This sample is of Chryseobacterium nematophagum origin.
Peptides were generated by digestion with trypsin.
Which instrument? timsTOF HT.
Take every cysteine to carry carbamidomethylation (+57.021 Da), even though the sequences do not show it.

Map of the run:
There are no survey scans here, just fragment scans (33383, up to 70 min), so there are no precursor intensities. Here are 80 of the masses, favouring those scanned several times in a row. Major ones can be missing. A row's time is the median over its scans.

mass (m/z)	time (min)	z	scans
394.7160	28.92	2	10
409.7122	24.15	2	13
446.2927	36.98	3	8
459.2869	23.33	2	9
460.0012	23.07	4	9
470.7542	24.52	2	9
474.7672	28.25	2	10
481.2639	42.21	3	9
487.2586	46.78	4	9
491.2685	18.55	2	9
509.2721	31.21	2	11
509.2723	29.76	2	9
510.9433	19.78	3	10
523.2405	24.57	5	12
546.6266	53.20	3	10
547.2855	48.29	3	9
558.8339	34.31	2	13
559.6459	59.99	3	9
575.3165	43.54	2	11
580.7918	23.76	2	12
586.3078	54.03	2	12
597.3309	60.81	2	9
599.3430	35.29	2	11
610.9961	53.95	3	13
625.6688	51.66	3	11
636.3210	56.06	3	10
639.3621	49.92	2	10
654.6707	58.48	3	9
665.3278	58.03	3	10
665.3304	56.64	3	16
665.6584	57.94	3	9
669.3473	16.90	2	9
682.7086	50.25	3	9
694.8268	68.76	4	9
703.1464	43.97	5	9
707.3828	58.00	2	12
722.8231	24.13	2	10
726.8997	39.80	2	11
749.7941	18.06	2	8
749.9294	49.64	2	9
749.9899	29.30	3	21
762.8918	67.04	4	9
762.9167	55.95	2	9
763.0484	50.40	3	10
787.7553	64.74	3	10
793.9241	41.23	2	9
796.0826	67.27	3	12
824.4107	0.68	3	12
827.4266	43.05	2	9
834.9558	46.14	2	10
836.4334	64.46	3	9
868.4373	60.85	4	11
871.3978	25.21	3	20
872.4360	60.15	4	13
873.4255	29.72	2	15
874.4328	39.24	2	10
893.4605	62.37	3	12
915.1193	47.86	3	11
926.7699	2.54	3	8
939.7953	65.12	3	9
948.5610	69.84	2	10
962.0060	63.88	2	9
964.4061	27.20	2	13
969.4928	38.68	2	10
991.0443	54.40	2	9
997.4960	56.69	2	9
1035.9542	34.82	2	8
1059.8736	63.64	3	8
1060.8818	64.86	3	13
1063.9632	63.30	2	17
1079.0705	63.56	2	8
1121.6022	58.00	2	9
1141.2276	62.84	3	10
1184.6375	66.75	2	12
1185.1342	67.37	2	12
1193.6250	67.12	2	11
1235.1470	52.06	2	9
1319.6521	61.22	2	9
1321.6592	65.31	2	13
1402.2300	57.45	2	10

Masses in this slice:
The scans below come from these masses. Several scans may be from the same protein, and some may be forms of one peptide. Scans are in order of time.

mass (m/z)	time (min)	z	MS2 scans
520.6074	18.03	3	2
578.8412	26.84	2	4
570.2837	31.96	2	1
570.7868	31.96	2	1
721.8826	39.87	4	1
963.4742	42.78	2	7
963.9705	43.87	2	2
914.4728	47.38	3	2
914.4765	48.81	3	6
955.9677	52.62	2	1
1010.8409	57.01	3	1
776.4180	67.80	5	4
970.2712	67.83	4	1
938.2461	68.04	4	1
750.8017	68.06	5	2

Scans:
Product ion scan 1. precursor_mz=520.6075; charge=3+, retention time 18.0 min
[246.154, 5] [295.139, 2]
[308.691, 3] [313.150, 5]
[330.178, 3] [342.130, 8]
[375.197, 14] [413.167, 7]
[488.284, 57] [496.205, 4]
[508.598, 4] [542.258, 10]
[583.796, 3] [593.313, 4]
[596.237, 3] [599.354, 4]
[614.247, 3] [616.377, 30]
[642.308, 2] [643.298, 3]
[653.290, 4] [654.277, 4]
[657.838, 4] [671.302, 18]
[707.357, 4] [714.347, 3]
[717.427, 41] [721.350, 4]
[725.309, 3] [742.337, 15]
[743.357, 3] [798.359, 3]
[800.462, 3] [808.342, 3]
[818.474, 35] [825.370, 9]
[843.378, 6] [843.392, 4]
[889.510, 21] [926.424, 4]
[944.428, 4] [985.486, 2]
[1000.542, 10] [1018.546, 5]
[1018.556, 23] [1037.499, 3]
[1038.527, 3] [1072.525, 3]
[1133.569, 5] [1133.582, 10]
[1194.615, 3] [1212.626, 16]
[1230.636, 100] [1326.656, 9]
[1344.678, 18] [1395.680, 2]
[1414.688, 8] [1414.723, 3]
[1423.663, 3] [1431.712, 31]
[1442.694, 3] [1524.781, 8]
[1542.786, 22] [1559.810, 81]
Explained peaks: 246.154 is y2 +AR; 375.197 is y3 +E; 488.284 is y4 +I; 616.377 is y5 +K; 308.691 is y5++; 717.427 is y6 +T; 818.474 is y7 +T; 889.510 is y8 +A; 1018.556 is y9 +E; 1133.582 is y10 +D; 1230.636 is y11 +P; 1344.678 is y12 +N; 1431.712 is y13 +S; 330.178 is b3 +KSN; 542.258 is b5 +PD; 671.302 is b6 +E; 742.337 is b7 +A; 843.378 is b8 +T; 944.428 is b9 +T; 1072.525 is b10 +K; 593.313 is b11++ +I; 657.838 is b12++ +E; 599.354 is y5-NH3; 800.462 is y7-H2O; 1000.542 is y9-H2O; 1212.626 is y11-H2O; 1326.656 is y12-H2O; 1414.688 is y13-NH3; 707.357 is y13-H2O++; 313.150 is b3-NH3; 653.290 is b6-H2O; 654.277 is b6-NH3; 725.309 is b7-NH3; 825.370 is b8-H2O; 926.424 is b9-H2O; 714.347 is a7; 1559.810 is precursor; 342.130 is int(PDE); 413.167 is int(PDEA)
Best candidate: KSNPDEATTKIEAR 99%
Source protein: Uncharacterized protein (D1632_11715, A0A3M7L8K2)

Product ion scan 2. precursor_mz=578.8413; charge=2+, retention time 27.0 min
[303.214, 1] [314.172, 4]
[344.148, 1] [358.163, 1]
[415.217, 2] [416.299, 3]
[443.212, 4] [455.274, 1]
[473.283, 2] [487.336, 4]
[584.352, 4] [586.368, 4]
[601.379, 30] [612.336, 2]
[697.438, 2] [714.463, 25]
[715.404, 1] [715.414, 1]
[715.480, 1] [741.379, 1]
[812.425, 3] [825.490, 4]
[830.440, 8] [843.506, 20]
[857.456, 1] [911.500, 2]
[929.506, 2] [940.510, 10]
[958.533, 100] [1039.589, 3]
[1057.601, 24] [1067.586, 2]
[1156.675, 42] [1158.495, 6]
Explained peaks: 303.214 is y2 +RK; 416.299 is y3 +L; 487.336 is y4 +A; 601.379 is y5 +N; 714.463 is y6 +I; 843.506 is y7 +E; 958.533 is y8 +D; 1057.601 is y9 +V; 314.172 is b3 +VVD; 443.212 is b4 +E; 741.379 is b7 +INA; 584.352 is y5-NH3; 697.438 is y6-NH3; 825.490 is y7-H2O; 1039.589 is y9-H2O; 415.217 is a4; 1156.675 is precursor; 344.148 is int(VDE); 358.163 is int(DEI); 455.274 is int(NALR)
Best candidate: VVDEINALRK 99%
Source protein: Uncharacterized protein (D1632_11715, A0A3M7L8K2)

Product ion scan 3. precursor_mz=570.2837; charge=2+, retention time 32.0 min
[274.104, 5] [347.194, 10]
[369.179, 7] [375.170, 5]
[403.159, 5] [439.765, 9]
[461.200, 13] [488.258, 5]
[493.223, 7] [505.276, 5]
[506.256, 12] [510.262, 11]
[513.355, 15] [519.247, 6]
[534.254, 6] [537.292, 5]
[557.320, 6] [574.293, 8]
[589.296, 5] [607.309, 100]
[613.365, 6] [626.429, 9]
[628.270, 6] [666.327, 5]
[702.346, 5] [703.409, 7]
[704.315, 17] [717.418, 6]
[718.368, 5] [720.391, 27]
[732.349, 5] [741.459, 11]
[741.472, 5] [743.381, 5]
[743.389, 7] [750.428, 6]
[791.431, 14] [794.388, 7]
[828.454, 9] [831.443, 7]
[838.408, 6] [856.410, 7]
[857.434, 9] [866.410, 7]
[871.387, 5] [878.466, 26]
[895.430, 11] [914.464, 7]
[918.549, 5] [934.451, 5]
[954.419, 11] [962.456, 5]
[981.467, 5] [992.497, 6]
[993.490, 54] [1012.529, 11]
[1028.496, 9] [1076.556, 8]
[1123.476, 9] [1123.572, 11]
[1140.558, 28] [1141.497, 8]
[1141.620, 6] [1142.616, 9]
Explained peaks: 347.194 is y3 +AEK; 510.262 is y4 +Y; 607.309 is y5 +P; 720.391 is y6 +L; 791.431 is y7 +A; 878.466 is y8 +S; 992.497 is y9 +N; 493.223 is y4-NH3; 589.296 is y5-H2O; 403.159 is b4-NH3; 461.200 is int(PYAE)
Best candidate: FNSALPYAEK 90%
Source protein: Uncharacterized protein (D1632_11715, A0A3M7L8K2)

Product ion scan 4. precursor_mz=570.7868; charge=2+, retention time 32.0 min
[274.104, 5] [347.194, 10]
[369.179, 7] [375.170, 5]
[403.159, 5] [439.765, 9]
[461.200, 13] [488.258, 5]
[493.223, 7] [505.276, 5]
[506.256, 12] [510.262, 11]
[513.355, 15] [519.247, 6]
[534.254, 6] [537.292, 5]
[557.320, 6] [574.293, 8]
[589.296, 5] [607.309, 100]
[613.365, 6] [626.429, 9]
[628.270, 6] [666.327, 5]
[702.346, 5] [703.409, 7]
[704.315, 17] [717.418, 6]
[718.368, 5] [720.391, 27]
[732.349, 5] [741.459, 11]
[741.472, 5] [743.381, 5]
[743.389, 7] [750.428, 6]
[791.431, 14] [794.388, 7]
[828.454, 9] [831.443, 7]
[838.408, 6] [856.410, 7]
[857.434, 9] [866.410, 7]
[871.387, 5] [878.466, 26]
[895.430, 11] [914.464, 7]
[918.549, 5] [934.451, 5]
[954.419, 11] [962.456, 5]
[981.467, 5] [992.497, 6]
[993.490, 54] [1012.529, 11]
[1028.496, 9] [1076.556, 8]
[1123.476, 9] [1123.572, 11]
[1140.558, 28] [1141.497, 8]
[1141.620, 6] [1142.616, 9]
Compared with scan 3, this peptide measures about 1.01 Da heavier. Shared peaks include that scan's y3, y4, y5, y6, y7 and y8. Shifted by that mass: that scan's y9 to 993.490.
Explained peaks: 347.194 is y3 +AEK; 510.262 is y4 +Y; 607.309 is y5 +P; 720.391 is y6 +L; 791.431 is y7 +A; 878.466 is y8 +S; 993.490 is y9 +N[+0.9840]; 534.254 is b5; 493.223 is y4-NH3; 589.296 is y5-H2O; 403.159 is b4-H2O; 1140.558 is precursor; 274.104 is int(N[+0.9840]SA); 461.200 is int(PYAE)
Best candidate: FN[+0.9840]SALPYAEK 99%
Source protein: Uncharacterized protein (D1632_11715, A0A3M7L8K2)

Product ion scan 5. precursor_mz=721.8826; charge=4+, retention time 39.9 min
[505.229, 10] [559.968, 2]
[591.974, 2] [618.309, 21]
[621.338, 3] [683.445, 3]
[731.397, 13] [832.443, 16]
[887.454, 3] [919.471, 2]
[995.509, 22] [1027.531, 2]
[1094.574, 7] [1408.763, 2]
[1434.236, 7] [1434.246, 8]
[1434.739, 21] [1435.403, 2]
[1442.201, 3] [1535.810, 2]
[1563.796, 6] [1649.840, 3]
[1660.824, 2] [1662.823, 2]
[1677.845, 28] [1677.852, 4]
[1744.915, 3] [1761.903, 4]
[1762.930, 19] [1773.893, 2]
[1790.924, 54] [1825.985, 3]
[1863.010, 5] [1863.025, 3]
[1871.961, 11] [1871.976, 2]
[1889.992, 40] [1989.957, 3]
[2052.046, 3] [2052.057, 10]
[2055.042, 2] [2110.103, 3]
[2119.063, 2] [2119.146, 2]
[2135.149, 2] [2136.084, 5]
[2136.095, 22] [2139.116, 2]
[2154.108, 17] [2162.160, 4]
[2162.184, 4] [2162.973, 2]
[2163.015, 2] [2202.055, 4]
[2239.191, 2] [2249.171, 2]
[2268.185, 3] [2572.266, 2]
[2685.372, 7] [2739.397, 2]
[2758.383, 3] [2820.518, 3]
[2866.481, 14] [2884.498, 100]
Explained peaks: 505.229 is y5; 618.309 is y6 +I; 731.397 is y7 +I; 832.443 is y8 +T; 995.509 is y9 +Y; 1094.574 is y10 +V; 1989.957 is y18; 2202.055 is y20 +PD; 2572.266 is y23 +ELK; 2685.372 is y24 +I; 919.471 is y25+++ +A; 683.445 is b6; 1563.796 is b14; 1677.845 is b15 +N; 1790.924 is b16 +L; 1889.992 is b17 +V; 2154.108 is b19 +YT; 2739.397 is y25-NH3; 1660.824 is b15-NH3; 1773.893 is b16-NH3; 887.454 is b16-NH3++; 1825.985 is b17-CH4SO; 1871.976 is b17-H2O; 2136.095 is b19-H2O; 2249.171 is b20-H2O; 1535.810 is a14; 1649.840 is a15; 1762.930 is a16; 2884.498 is precursor
Best candidate: KAIELKPDM[+15.9949]ANAHQNLVYTIIGDDAK 99%
Source protein: Uncharacterized protein (D1632_11715, A0A3M7L8K2)

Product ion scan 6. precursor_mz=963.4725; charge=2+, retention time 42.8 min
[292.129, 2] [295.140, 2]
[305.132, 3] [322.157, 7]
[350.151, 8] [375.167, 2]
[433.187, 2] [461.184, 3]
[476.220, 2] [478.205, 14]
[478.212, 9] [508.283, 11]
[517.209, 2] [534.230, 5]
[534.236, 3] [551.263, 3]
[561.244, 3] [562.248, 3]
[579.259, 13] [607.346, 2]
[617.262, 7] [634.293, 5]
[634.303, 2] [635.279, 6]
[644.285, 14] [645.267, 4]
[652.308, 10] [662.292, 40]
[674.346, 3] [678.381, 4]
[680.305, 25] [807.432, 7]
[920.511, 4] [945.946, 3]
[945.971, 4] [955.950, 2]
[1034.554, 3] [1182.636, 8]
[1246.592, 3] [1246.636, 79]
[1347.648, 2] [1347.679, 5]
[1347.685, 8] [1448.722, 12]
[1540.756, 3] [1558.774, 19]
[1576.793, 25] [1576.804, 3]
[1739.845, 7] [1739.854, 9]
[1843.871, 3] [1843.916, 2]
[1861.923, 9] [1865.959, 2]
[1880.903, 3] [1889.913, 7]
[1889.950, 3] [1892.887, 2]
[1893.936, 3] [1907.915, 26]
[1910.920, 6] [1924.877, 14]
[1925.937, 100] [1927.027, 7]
Explained peaks: 508.283 is y4; 607.346 is y5 +V; 678.381 is y6 +A; 807.432 is y7 +E; 920.511 is y8 +L; 1034.554 is y9 +N; 1246.636 is y11 +PD; 1347.685 is y12 +T; 674.346 is y12++; 1448.722 is y13 +T; 1576.793 is y14 +Q; 1739.854 is y15 +Y; 350.151 is b2 +WY; 478.205 is b3 +Q; 579.259 is b4 +T; 680.305 is b5 +T; 1182.636 is y11-CH4SO; 1558.774 is y14-H2O; 461.184 is b3-NH3; 561.244 is b4-H2O; 662.292 is b5-H2O; 322.157 is a2; 551.263 is a4; 652.308 is a5; 1925.937 is precursor; 292.129 is int(YQ)
Best candidate: WYQTTPDNLEAVM[+15.9949]TLK 99%
Source protein: Uncharacterized protein (D1632_11715, A0A3M7L8K2)

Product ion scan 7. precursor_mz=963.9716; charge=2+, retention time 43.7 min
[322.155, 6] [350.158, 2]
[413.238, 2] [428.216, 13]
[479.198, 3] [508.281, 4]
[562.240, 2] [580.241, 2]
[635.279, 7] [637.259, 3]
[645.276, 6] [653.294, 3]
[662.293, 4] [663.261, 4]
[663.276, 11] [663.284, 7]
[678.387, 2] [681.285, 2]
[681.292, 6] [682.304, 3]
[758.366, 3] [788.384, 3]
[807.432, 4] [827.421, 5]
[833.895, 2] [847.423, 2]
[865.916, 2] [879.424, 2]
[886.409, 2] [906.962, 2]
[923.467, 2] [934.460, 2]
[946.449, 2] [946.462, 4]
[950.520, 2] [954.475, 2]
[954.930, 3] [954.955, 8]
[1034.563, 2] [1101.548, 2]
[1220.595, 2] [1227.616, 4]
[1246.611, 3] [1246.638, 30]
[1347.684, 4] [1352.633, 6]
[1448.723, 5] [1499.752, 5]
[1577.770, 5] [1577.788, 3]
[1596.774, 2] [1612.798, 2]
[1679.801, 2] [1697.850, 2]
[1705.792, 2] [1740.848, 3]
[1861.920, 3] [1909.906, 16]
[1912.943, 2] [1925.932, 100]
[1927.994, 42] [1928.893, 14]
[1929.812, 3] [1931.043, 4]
Relative to scan 6, the neutral mass is about 1.00 Da heavier. The peaks in common include that scan's y4, y6, y7, y9, y11, y12 and y13. Moved by the same mass: scan 6's b3 to 479.198, y14 to 1577.770, y15 to 1740.848.
Explained peaks: 508.281 is y4; 678.387 is y6 +AV; 807.432 is y7 +E; 1034.563 is y9 +NL; 1246.638 is y11 +PD; 1347.684 is y12 +T; 1448.723 is y13 +T; 1577.770 is y14 +Q[+0.9840]; 1740.848 is y15 +Y; 479.198 is b3 +WYQ[+0.9840]; 580.241 is b4 +T; 681.285 is b5 +T; 562.240 is b4-H2O; 663.276 is b5-H2O; 322.155 is a2; 653.294 is a5; 954.955 is precursor-H2O++; 413.238 is int(LEAV); 428.216 is int(NLEA)
Best candidate: WYQ[+0.9840]TTPDNLEAVM[+15.9949]TLK 99%
Source protein: Uncharacterized protein (D1632_11715, A0A3M7L8K2)

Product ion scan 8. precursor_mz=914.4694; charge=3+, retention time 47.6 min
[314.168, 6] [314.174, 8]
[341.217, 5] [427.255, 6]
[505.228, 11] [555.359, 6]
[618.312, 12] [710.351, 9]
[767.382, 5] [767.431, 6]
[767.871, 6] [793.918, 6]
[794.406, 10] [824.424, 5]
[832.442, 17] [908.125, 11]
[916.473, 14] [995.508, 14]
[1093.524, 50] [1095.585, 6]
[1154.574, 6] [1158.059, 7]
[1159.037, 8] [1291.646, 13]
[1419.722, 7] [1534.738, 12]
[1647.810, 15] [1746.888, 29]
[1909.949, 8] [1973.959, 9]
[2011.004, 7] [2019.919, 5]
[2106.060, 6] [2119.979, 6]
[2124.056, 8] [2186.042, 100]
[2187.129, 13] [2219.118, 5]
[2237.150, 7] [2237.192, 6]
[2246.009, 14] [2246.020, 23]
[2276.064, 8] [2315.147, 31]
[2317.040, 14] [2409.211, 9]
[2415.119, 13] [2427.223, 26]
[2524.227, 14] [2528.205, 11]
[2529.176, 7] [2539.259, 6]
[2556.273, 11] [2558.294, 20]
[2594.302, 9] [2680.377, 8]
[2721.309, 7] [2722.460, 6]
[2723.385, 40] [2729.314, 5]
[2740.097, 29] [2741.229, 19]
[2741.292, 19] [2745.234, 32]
Against scan 5, this peptide measures about 143.11 Da lighter. Shared peaks include scan 5's y5, y6, y8 and y9. Moved by the same mass: scan 5's b15 to 1534.738 (b14 here), b16 to 1647.810 (b15 here), b17 to 1746.888 (b16 here), b19 to 2011.004 (b18 here).
Explained peaks: 505.228 is y5; 618.312 is y6 +I; 832.442 is y8 +TI; 995.508 is y9 +Y; 794.406 is y14++; 2315.147 is y21; 1158.059 is y21++; 314.168 is b3 +AIE; 427.255 is b4 +L; 555.359 is b5 +K; 767.431 is b7 +PD; 1154.574 is b11; 1291.646 is b12 +H; 1419.722 is b13 +Q; 710.351 is b13++; 1534.738 is b14 +N[+0.9840]; 767.871 is b14++; 1647.810 is b15 +L; 824.424 is b15++; 1746.888 is b16 +V; 1909.949 is b17 +Y; 2011.004 is b18 +T; 2124.056 is b19 +I; 2237.150 is b20 +I; 2409.211 is b22 +GD; 2524.227 is b23 +D; 2539.259 is y23-H2O; 2106.060 is b19-H2O; 2219.118 is b20-H2O
Best candidate: AIELKPDMANAHQN[+0.9840]LVYTIIGDDAK 90%; AIELKPDMANAHQ[+0.9840]NLVYTIIGDDAK 5%
Positional isomers that this scan does not fully resolve.
Source protein: Uncharacterized protein (D1632_11715, A0A3M7L8K2)

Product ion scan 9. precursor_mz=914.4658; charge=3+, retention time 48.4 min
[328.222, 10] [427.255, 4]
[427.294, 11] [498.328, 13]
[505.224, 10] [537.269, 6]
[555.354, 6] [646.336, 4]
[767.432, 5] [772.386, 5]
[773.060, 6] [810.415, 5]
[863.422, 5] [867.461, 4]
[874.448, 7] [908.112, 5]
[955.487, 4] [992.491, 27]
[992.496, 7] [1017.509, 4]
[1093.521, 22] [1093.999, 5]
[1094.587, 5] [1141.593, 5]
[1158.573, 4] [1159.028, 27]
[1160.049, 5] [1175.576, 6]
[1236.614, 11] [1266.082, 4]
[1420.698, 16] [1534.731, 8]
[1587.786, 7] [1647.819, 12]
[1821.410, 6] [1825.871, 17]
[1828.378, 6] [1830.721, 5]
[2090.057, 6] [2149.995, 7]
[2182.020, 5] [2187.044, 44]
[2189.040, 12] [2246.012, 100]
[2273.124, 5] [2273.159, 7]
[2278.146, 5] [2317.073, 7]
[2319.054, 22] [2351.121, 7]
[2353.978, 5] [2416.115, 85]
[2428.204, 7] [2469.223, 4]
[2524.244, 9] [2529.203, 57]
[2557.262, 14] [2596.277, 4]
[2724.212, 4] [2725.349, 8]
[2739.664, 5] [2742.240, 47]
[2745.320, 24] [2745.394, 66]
The same precursor as scan 8. A modification may sit on another residue here, which would move the fragments between the two sites. Shared peaks include that scan's b4, b5, b7, b14, b15, b23 and y5.
Explained peaks: 505.224 is y5; 1094.587 is y10; 1587.786 is y14; 2187.044 is y20; 2428.204 is y22 +LK; 2557.262 is y23 +E; 427.255 is b4; 555.354 is b5 +K; 767.432 is b7 +PD; 646.336 is b12++; 1420.698 is b13 +Q[+0.9840]; 1534.731 is b14 +N; 1647.819 is b15 +L; 955.487 is b17++ +VY; 2524.244 is b23
Best candidate: AIELKPDMANAHQ[+0.9840]NLVYTIIGDDAK 90%
Source protein: Uncharacterized protein (D1632_11715, A0A3M7L8K2)

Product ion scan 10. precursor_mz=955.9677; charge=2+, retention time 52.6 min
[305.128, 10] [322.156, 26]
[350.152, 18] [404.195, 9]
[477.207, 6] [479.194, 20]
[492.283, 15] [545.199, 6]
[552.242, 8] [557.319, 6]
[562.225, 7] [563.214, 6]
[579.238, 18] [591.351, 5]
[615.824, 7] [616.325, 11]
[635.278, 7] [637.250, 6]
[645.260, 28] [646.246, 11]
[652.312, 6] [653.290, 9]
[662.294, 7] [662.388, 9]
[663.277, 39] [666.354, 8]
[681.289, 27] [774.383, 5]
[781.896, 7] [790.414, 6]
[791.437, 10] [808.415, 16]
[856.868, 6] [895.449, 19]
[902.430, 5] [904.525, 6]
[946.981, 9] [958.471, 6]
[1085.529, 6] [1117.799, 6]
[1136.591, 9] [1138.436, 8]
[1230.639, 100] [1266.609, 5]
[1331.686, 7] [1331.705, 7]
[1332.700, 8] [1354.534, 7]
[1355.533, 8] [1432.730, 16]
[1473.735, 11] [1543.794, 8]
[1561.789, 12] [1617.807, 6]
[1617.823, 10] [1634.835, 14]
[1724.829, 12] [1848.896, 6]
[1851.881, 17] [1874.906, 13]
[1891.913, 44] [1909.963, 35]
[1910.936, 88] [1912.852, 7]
Compared with scan 7, this peptide measures about 16.01 Da lighter. Shared peaks include scan 7's b3 and b5. Shifted by that mass: scan 7's y4 to 492.283, y6 to 662.388, y7 to 791.437, y11 to 1230.639, y12 to 1331.686.
Explained peaks: 492.283 is y4; 591.351 is y5 +V; 662.388 is y6 +A; 791.437 is y7 +E; 904.525 is y8 +L; 1230.639 is y11 +PDN; 615.824 is y11++; 1331.686 is y12 +T; 666.354 is y12++; 1432.730 is y13 +T; 1561.789 is y14 +Q[+0.9840]; 1724.829 is y15 +Y; 350.152 is b2 +WY; 479.194 is b3 +Q[+0.9840]; 681.289 is b5 +TT; 1543.794 is y14-H2O; 562.225 is b4-H2O; 563.214 is b4-NH3; 663.277 is b5-H2O; 322.156 is a2; 653.290 is a5; 1332.700 is y12 iso1
Best candidate: WYQ[+0.9840]TTPDNLEAVMTLK 99%
Source protein: Uncharacterized protein (D1632_11715, A0A3M7L8K2)

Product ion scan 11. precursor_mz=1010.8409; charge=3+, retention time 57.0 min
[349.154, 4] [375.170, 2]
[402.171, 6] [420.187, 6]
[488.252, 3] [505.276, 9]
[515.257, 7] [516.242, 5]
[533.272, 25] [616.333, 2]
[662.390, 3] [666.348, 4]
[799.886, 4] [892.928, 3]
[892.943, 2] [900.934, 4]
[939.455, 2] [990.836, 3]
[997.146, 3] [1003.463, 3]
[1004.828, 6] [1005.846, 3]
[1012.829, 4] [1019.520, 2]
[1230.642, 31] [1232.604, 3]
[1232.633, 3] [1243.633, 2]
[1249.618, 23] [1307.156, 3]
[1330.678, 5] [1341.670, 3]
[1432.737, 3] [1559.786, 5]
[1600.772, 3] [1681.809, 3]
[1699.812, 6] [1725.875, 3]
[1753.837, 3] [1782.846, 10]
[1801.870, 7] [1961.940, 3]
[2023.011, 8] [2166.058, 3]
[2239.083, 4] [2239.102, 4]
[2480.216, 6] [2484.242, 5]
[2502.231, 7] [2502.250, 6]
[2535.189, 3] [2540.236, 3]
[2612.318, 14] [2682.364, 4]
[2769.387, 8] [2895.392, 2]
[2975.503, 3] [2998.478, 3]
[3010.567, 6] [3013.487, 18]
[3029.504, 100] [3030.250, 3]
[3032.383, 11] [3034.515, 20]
Against scan 10, this peptide measures about 1119.58 Da heavier. Shared peaks include that scan's y6, y11, y12++ and y13.
Explained peaks: 662.390 is y6; 1230.642 is y11; 666.348 is y12++ +T; 1432.737 is y13 +T; 1019.520 is y17++; 1249.618 is y21++; 2682.364 is y23 +AL; 1341.670 is y23++; 2769.387 is y24 +S; 349.154 is b3 +FNS; 420.187 is b4 +A; 533.272 is b5 +L; 799.886 is b13++; 1699.812 is b14 +T; 900.934 is b15++ +T; 2480.216 is y21-H2O; 515.257 is b5-H2O; 516.242 is b5-NH3; 1681.809 is b14-H2O; 1782.846 is b15-H2O; 505.276 is a5; 1004.828 is precursor-H2O+++
Best candidate: FNSALPYAEKWYQTTPDNLEAVMTLK 90%
Source protein: Uncharacterized protein (D1632_11715, A0A3M7L8K2)

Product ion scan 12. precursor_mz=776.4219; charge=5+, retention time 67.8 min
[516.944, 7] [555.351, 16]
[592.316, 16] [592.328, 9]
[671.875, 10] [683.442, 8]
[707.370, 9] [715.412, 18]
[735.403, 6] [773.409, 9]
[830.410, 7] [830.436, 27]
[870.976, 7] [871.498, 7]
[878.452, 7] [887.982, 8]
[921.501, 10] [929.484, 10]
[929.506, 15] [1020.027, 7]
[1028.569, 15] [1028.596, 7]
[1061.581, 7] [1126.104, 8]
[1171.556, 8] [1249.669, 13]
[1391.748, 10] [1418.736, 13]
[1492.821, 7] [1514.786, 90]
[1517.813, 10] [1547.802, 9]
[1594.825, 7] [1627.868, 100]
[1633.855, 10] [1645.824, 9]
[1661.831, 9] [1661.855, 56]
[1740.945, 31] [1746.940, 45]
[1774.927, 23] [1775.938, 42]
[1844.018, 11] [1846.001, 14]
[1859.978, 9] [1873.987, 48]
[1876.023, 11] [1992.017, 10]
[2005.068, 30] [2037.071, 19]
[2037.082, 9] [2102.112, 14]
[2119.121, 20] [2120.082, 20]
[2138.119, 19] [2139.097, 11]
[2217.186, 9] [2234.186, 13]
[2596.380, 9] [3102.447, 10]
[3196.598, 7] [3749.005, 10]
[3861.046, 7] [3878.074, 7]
Explained peaks: 715.412 is y6; 830.436 is y7 +D; 929.506 is y8 +V; 1028.569 is y9 +V; 671.875 is y12++ +DAK; 1514.786 is y14 +GD; 1627.868 is y15 +I; 1740.945 is y16 +I; 870.976 is y16++; 921.501 is y17++ +T; 2005.068 is y18 +Y; 2217.186 is y20 +LV; 2596.380 is y23 +HQN; 555.351 is b5; 683.442 is b6 +K; 1547.802 is b14; 1661.831 is b15 +N; 1774.927 is b16 +L; 887.982 is b16++; 592.316 is b16+++; 1873.987 is b17 +V; 2037.071 is b18 +Y; 2138.119 is b19 +T; 1126.104 is b20++ +I; 2120.082 is b19-H2O; 2234.186 is b20-NH3; 1633.855 is a15; 1746.940 is a16; 1846.001 is a17; 3878.074 is precursor; 1775.938 is b16 iso1
Best candidate: KAIELKPDMANAHQNLVYTIIGDDAKVVDEINALR 90%
Source protein: Uncharacterized protein (D1632_11715, A0A3M7L8K2)

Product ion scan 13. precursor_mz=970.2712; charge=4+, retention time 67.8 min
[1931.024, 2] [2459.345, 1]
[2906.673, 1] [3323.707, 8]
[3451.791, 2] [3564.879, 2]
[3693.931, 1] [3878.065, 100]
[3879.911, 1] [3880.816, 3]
Compared with scan 9, the neutral mass is about 1136.68 Da heavier. Shifted by that mass: that scan's y20 to 3323.707 (y30 here), y22 to 3564.879 (y32 here), y23 to 3693.931 (y33 here).
Explained peaks: 2459.345 is y22; 3323.707 is y30; 3451.791 is y31 +K; 3564.879 is y32 +L; 3693.931 is y33 +E; 3878.065 is precursor
Best candidate: AIELKPDMANAHQNLVYTIIGDDAKVVDEINALRK 60%
Source protein: Uncharacterized protein (D1632_11715, A0A3M7L8K2), if the peptide is right

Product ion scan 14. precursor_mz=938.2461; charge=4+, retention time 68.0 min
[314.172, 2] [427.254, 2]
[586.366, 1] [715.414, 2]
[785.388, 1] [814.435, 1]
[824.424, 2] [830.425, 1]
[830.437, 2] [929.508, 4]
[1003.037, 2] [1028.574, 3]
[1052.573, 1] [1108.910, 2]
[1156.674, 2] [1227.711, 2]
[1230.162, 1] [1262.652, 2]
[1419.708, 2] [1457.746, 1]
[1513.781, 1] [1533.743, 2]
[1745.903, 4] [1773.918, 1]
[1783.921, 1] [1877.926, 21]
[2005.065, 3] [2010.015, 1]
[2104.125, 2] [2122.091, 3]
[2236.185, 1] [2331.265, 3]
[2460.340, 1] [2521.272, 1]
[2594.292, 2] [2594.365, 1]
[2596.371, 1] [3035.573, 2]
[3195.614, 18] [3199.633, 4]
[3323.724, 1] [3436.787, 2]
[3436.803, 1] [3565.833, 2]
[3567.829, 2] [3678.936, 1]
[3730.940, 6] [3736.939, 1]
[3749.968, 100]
Relative to scan 12, this peptide measures about 128.12 Da lighter. The peaks in common include that scan's y6, y7, y8, y9, y18 and y23. Moved by the same mass: scan 12's b14 to 1419.708 (b13 here), b15 to 1533.743 (b14 here), b17 to 1745.903 (b16 here), b19 to 2010.015 (b18 here).
Explained peaks: 586.366 is y5; 715.414 is y6 +E; 830.437 is y7 +D; 929.508 is y8 +V; 1028.574 is y9 +V; 1156.674 is y10 +K; 1227.711 is y11 +A; 1457.746 is y13 +DD; 814.435 is y15++ +IG; 2005.065 is y18 +YTI; 1003.037 is y18++; 2104.125 is y19 +V; 1052.573 is y19++; 2331.265 is y21 +NL; 1230.162 is y22++ +Q; 2596.371 is y23 +H; 3195.614 is y29; 3323.724 is y30 +K; 3436.787 is y31 +L; 3565.833 is y32 +E; 3678.936 is y33 +I; 314.172 is b3 +AIE; 427.254 is b4 +L; 1419.708 is b13; 1533.743 is b14 +N; 1745.903 is b16 +LV; 2010.015 is b18 +YT; 2236.185 is b20 +II; 2594.292 is b24; 3035.573 is b28; 3749.968 is precursor
Best candidate: AIELKPDMANAHQNLVYTIIGDDAKVVDEINALR 99%
Source protein: Uncharacterized protein (D1632_11715, A0A3M7L8K2)

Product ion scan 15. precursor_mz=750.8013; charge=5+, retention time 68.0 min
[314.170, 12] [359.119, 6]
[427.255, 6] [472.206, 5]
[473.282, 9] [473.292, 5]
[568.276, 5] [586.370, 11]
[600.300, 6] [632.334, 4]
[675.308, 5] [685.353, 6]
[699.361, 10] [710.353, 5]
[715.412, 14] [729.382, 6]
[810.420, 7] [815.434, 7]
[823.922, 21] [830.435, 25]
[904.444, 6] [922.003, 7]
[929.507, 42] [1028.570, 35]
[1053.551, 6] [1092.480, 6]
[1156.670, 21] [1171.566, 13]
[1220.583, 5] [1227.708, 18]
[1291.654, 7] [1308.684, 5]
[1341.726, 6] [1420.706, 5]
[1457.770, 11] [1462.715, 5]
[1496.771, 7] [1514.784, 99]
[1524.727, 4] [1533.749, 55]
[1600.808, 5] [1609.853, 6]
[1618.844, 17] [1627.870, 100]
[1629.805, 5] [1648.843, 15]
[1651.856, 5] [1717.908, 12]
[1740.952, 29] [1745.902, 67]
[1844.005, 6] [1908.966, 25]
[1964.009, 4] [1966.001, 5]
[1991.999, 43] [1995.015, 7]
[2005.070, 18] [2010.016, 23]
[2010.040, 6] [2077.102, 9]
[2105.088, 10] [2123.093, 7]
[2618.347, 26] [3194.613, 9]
The same neutral mass as scan 14, at another charge and at about the same time. Recurring here: that scan's y6, y7, y8, y9, y10, y11, y13 and y18.
Explained peaks: 473.282 is y4; 586.370 is y5 +I; 715.412 is y6 +E; 830.435 is y7 +D; 929.507 is y8 +V; 1028.570 is y9 +V; 1156.670 is y10 +K; 1227.708 is y11 +A; 1457.770 is y13 +DD; 729.382 is y13++; 1514.784 is y14 +G; 1627.870 is y15 +I; 1740.952 is y16 +I; 2005.070 is y18 +YT; 314.170 is b3 +AIE; 427.255 is b4 +L; 1291.654 is b12; 710.353 is b13++ +Q; 1533.749 is b14 +N; 823.922 is b15++ +L; 1745.902 is b16 +V; 1908.966 is b17 +Y; 2010.016 is b18 +T; 2123.093 is b19 +I; 1496.771 is y14-H2O; 1609.853 is y15-H2O; 1629.805 is b15-NH3; 1991.999 is b18-H2O; 2105.088 is b19-H2O; 1053.551 is b19-NH3++; 1717.908 is a16; 359.119 is int(GDDA); 472.206 is int(DEIN)
Best candidate: AIELKPDMANAHQNLVYTIIGDDAKVVDEINALR 99%
Source protein: Uncharacterized protein (D1632_11715, A0A3M7L8K2)

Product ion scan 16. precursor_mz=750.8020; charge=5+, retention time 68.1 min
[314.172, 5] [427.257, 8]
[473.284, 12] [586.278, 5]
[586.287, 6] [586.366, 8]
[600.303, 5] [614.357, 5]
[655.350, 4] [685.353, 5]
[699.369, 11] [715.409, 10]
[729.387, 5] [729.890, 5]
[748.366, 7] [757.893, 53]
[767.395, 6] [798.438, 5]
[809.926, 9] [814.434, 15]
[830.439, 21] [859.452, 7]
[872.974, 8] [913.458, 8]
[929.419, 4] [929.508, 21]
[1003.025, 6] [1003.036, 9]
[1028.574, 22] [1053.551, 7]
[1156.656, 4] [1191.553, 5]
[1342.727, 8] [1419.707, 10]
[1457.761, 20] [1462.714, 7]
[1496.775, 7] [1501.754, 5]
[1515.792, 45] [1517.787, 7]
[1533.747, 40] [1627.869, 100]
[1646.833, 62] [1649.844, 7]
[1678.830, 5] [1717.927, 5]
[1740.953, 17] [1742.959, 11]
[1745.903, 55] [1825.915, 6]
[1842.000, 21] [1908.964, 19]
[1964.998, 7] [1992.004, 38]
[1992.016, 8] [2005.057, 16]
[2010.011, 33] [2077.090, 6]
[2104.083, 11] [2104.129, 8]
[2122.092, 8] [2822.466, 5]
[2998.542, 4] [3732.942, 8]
Same precursor as scan 15 and at about the same time. Shared peaks include scan 15's y7, y8, y9, y13, y13++, y15, y16 and y18.
Explained peaks: 473.284 is y4; 586.366 is y5 +I; 715.409 is y6 +E; 830.439 is y7 +D; 929.508 is y8 +V; 1028.574 is y9 +V; 614.357 is y11++ +AK; 1342.727 is y12 +D; 1457.761 is y13 +D; 729.387 is y13++; 757.893 is y14++ +G; 1627.869 is y15 +I; 814.434 is y15++; 1740.953 is y16 +I; 1842.000 is y17 +T; 2005.057 is y18 +Y; 1003.036 is y18++; 2104.129 is y19 +V; 314.172 is b3 +AIE; 427.257 is b4 +L; 1419.707 is b13; 1533.747 is b14 +N; 1646.833 is b15 +L; 1745.903 is b16 +V; 1908.964 is b17 +Y; 2010.011 is b18 +T; 1496.775 is y14-H2O; 1992.004 is b18-H2O; 729.890 is y13++ iso1
Best candidate: AIELKPDMANAHQNLVYTIIGDDAKVVDEINALR 99%
Source protein: Uncharacterized protein (D1632_11715, A0A3M7L8K2)

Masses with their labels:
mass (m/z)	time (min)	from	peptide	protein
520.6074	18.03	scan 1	KSNPDEATTKIEAR	Uncharacterized protein (A0A3M7L8K2)
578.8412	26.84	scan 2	VVDEINALRK	Uncharacterized protein (A0A3M7L8K2)
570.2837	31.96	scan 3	FNSALPYAEK	Uncharacterized protein (A0A3M7L8K2)
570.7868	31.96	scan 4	FN[+0.9840]SALPYAEK	Uncharacterized protein (A0A3M7L8K2)
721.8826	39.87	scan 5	KAIELKPDM[+15.9949]ANAHQNLVYTIIGDDAK	Uncharacterized protein (A0A3M7L8K2)
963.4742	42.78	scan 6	WYQTTPDNLEAVM[+15.9949]TLK	Uncharacterized protein (A0A3M7L8K2)
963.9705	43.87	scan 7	WYQ[+0.9840]TTPDNLEAVM[+15.9949]TLK	Uncharacterized protein (A0A3M7L8K2)
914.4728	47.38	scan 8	AIELKPDMANAHQN[+0.9840]LVYTIIGDDAK (site uncertain)	Uncharacterized protein (A0A3M7L8K2)
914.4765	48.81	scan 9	AIELKPDMANAHQ[+0.9840]NLVYTIIGDDAK	Uncharacterized protein (A0A3M7L8K2)
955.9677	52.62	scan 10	WYQ[+0.9840]TTPDNLEAVMTLK	Uncharacterized protein (A0A3M7L8K2)
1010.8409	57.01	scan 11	FNSALPYAEKWYQTTPDNLEAVMTLK	Uncharacterized protein (A0A3M7L8K2)
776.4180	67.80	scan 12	KAIELKPDMANAHQNLVYTIIGDDAKVVDEINALR	Uncharacterized protein (A0A3M7L8K2)
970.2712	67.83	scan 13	AIELKPDMANAHQNLVYTIIGDDAKVVDEINALRK (uncertain)	Uncharacterized protein (A0A3M7L8K2), if the peptide is right
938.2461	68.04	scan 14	AIELKPDMANAHQNLVYTIIGDDAKVVDEINALR	Uncharacterized protein (A0A3M7L8K2)
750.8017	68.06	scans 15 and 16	AIELKPDMANAHQNLVYTIIGDDAKVVDEINALR	Uncharacterized protein (A0A3M7L8K2)

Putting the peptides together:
- Scans 1, 2, 3, 4, 5, 6, 7, 8, 9, 10, 11, 12, 14, 15 and 16: 9 peptides of Uncharacterized protein (D1632_11715, A0A3M7L8K2). These scans cover residues 238-286 and 290-315 of its 343 residues. Scan 13 may belong here too.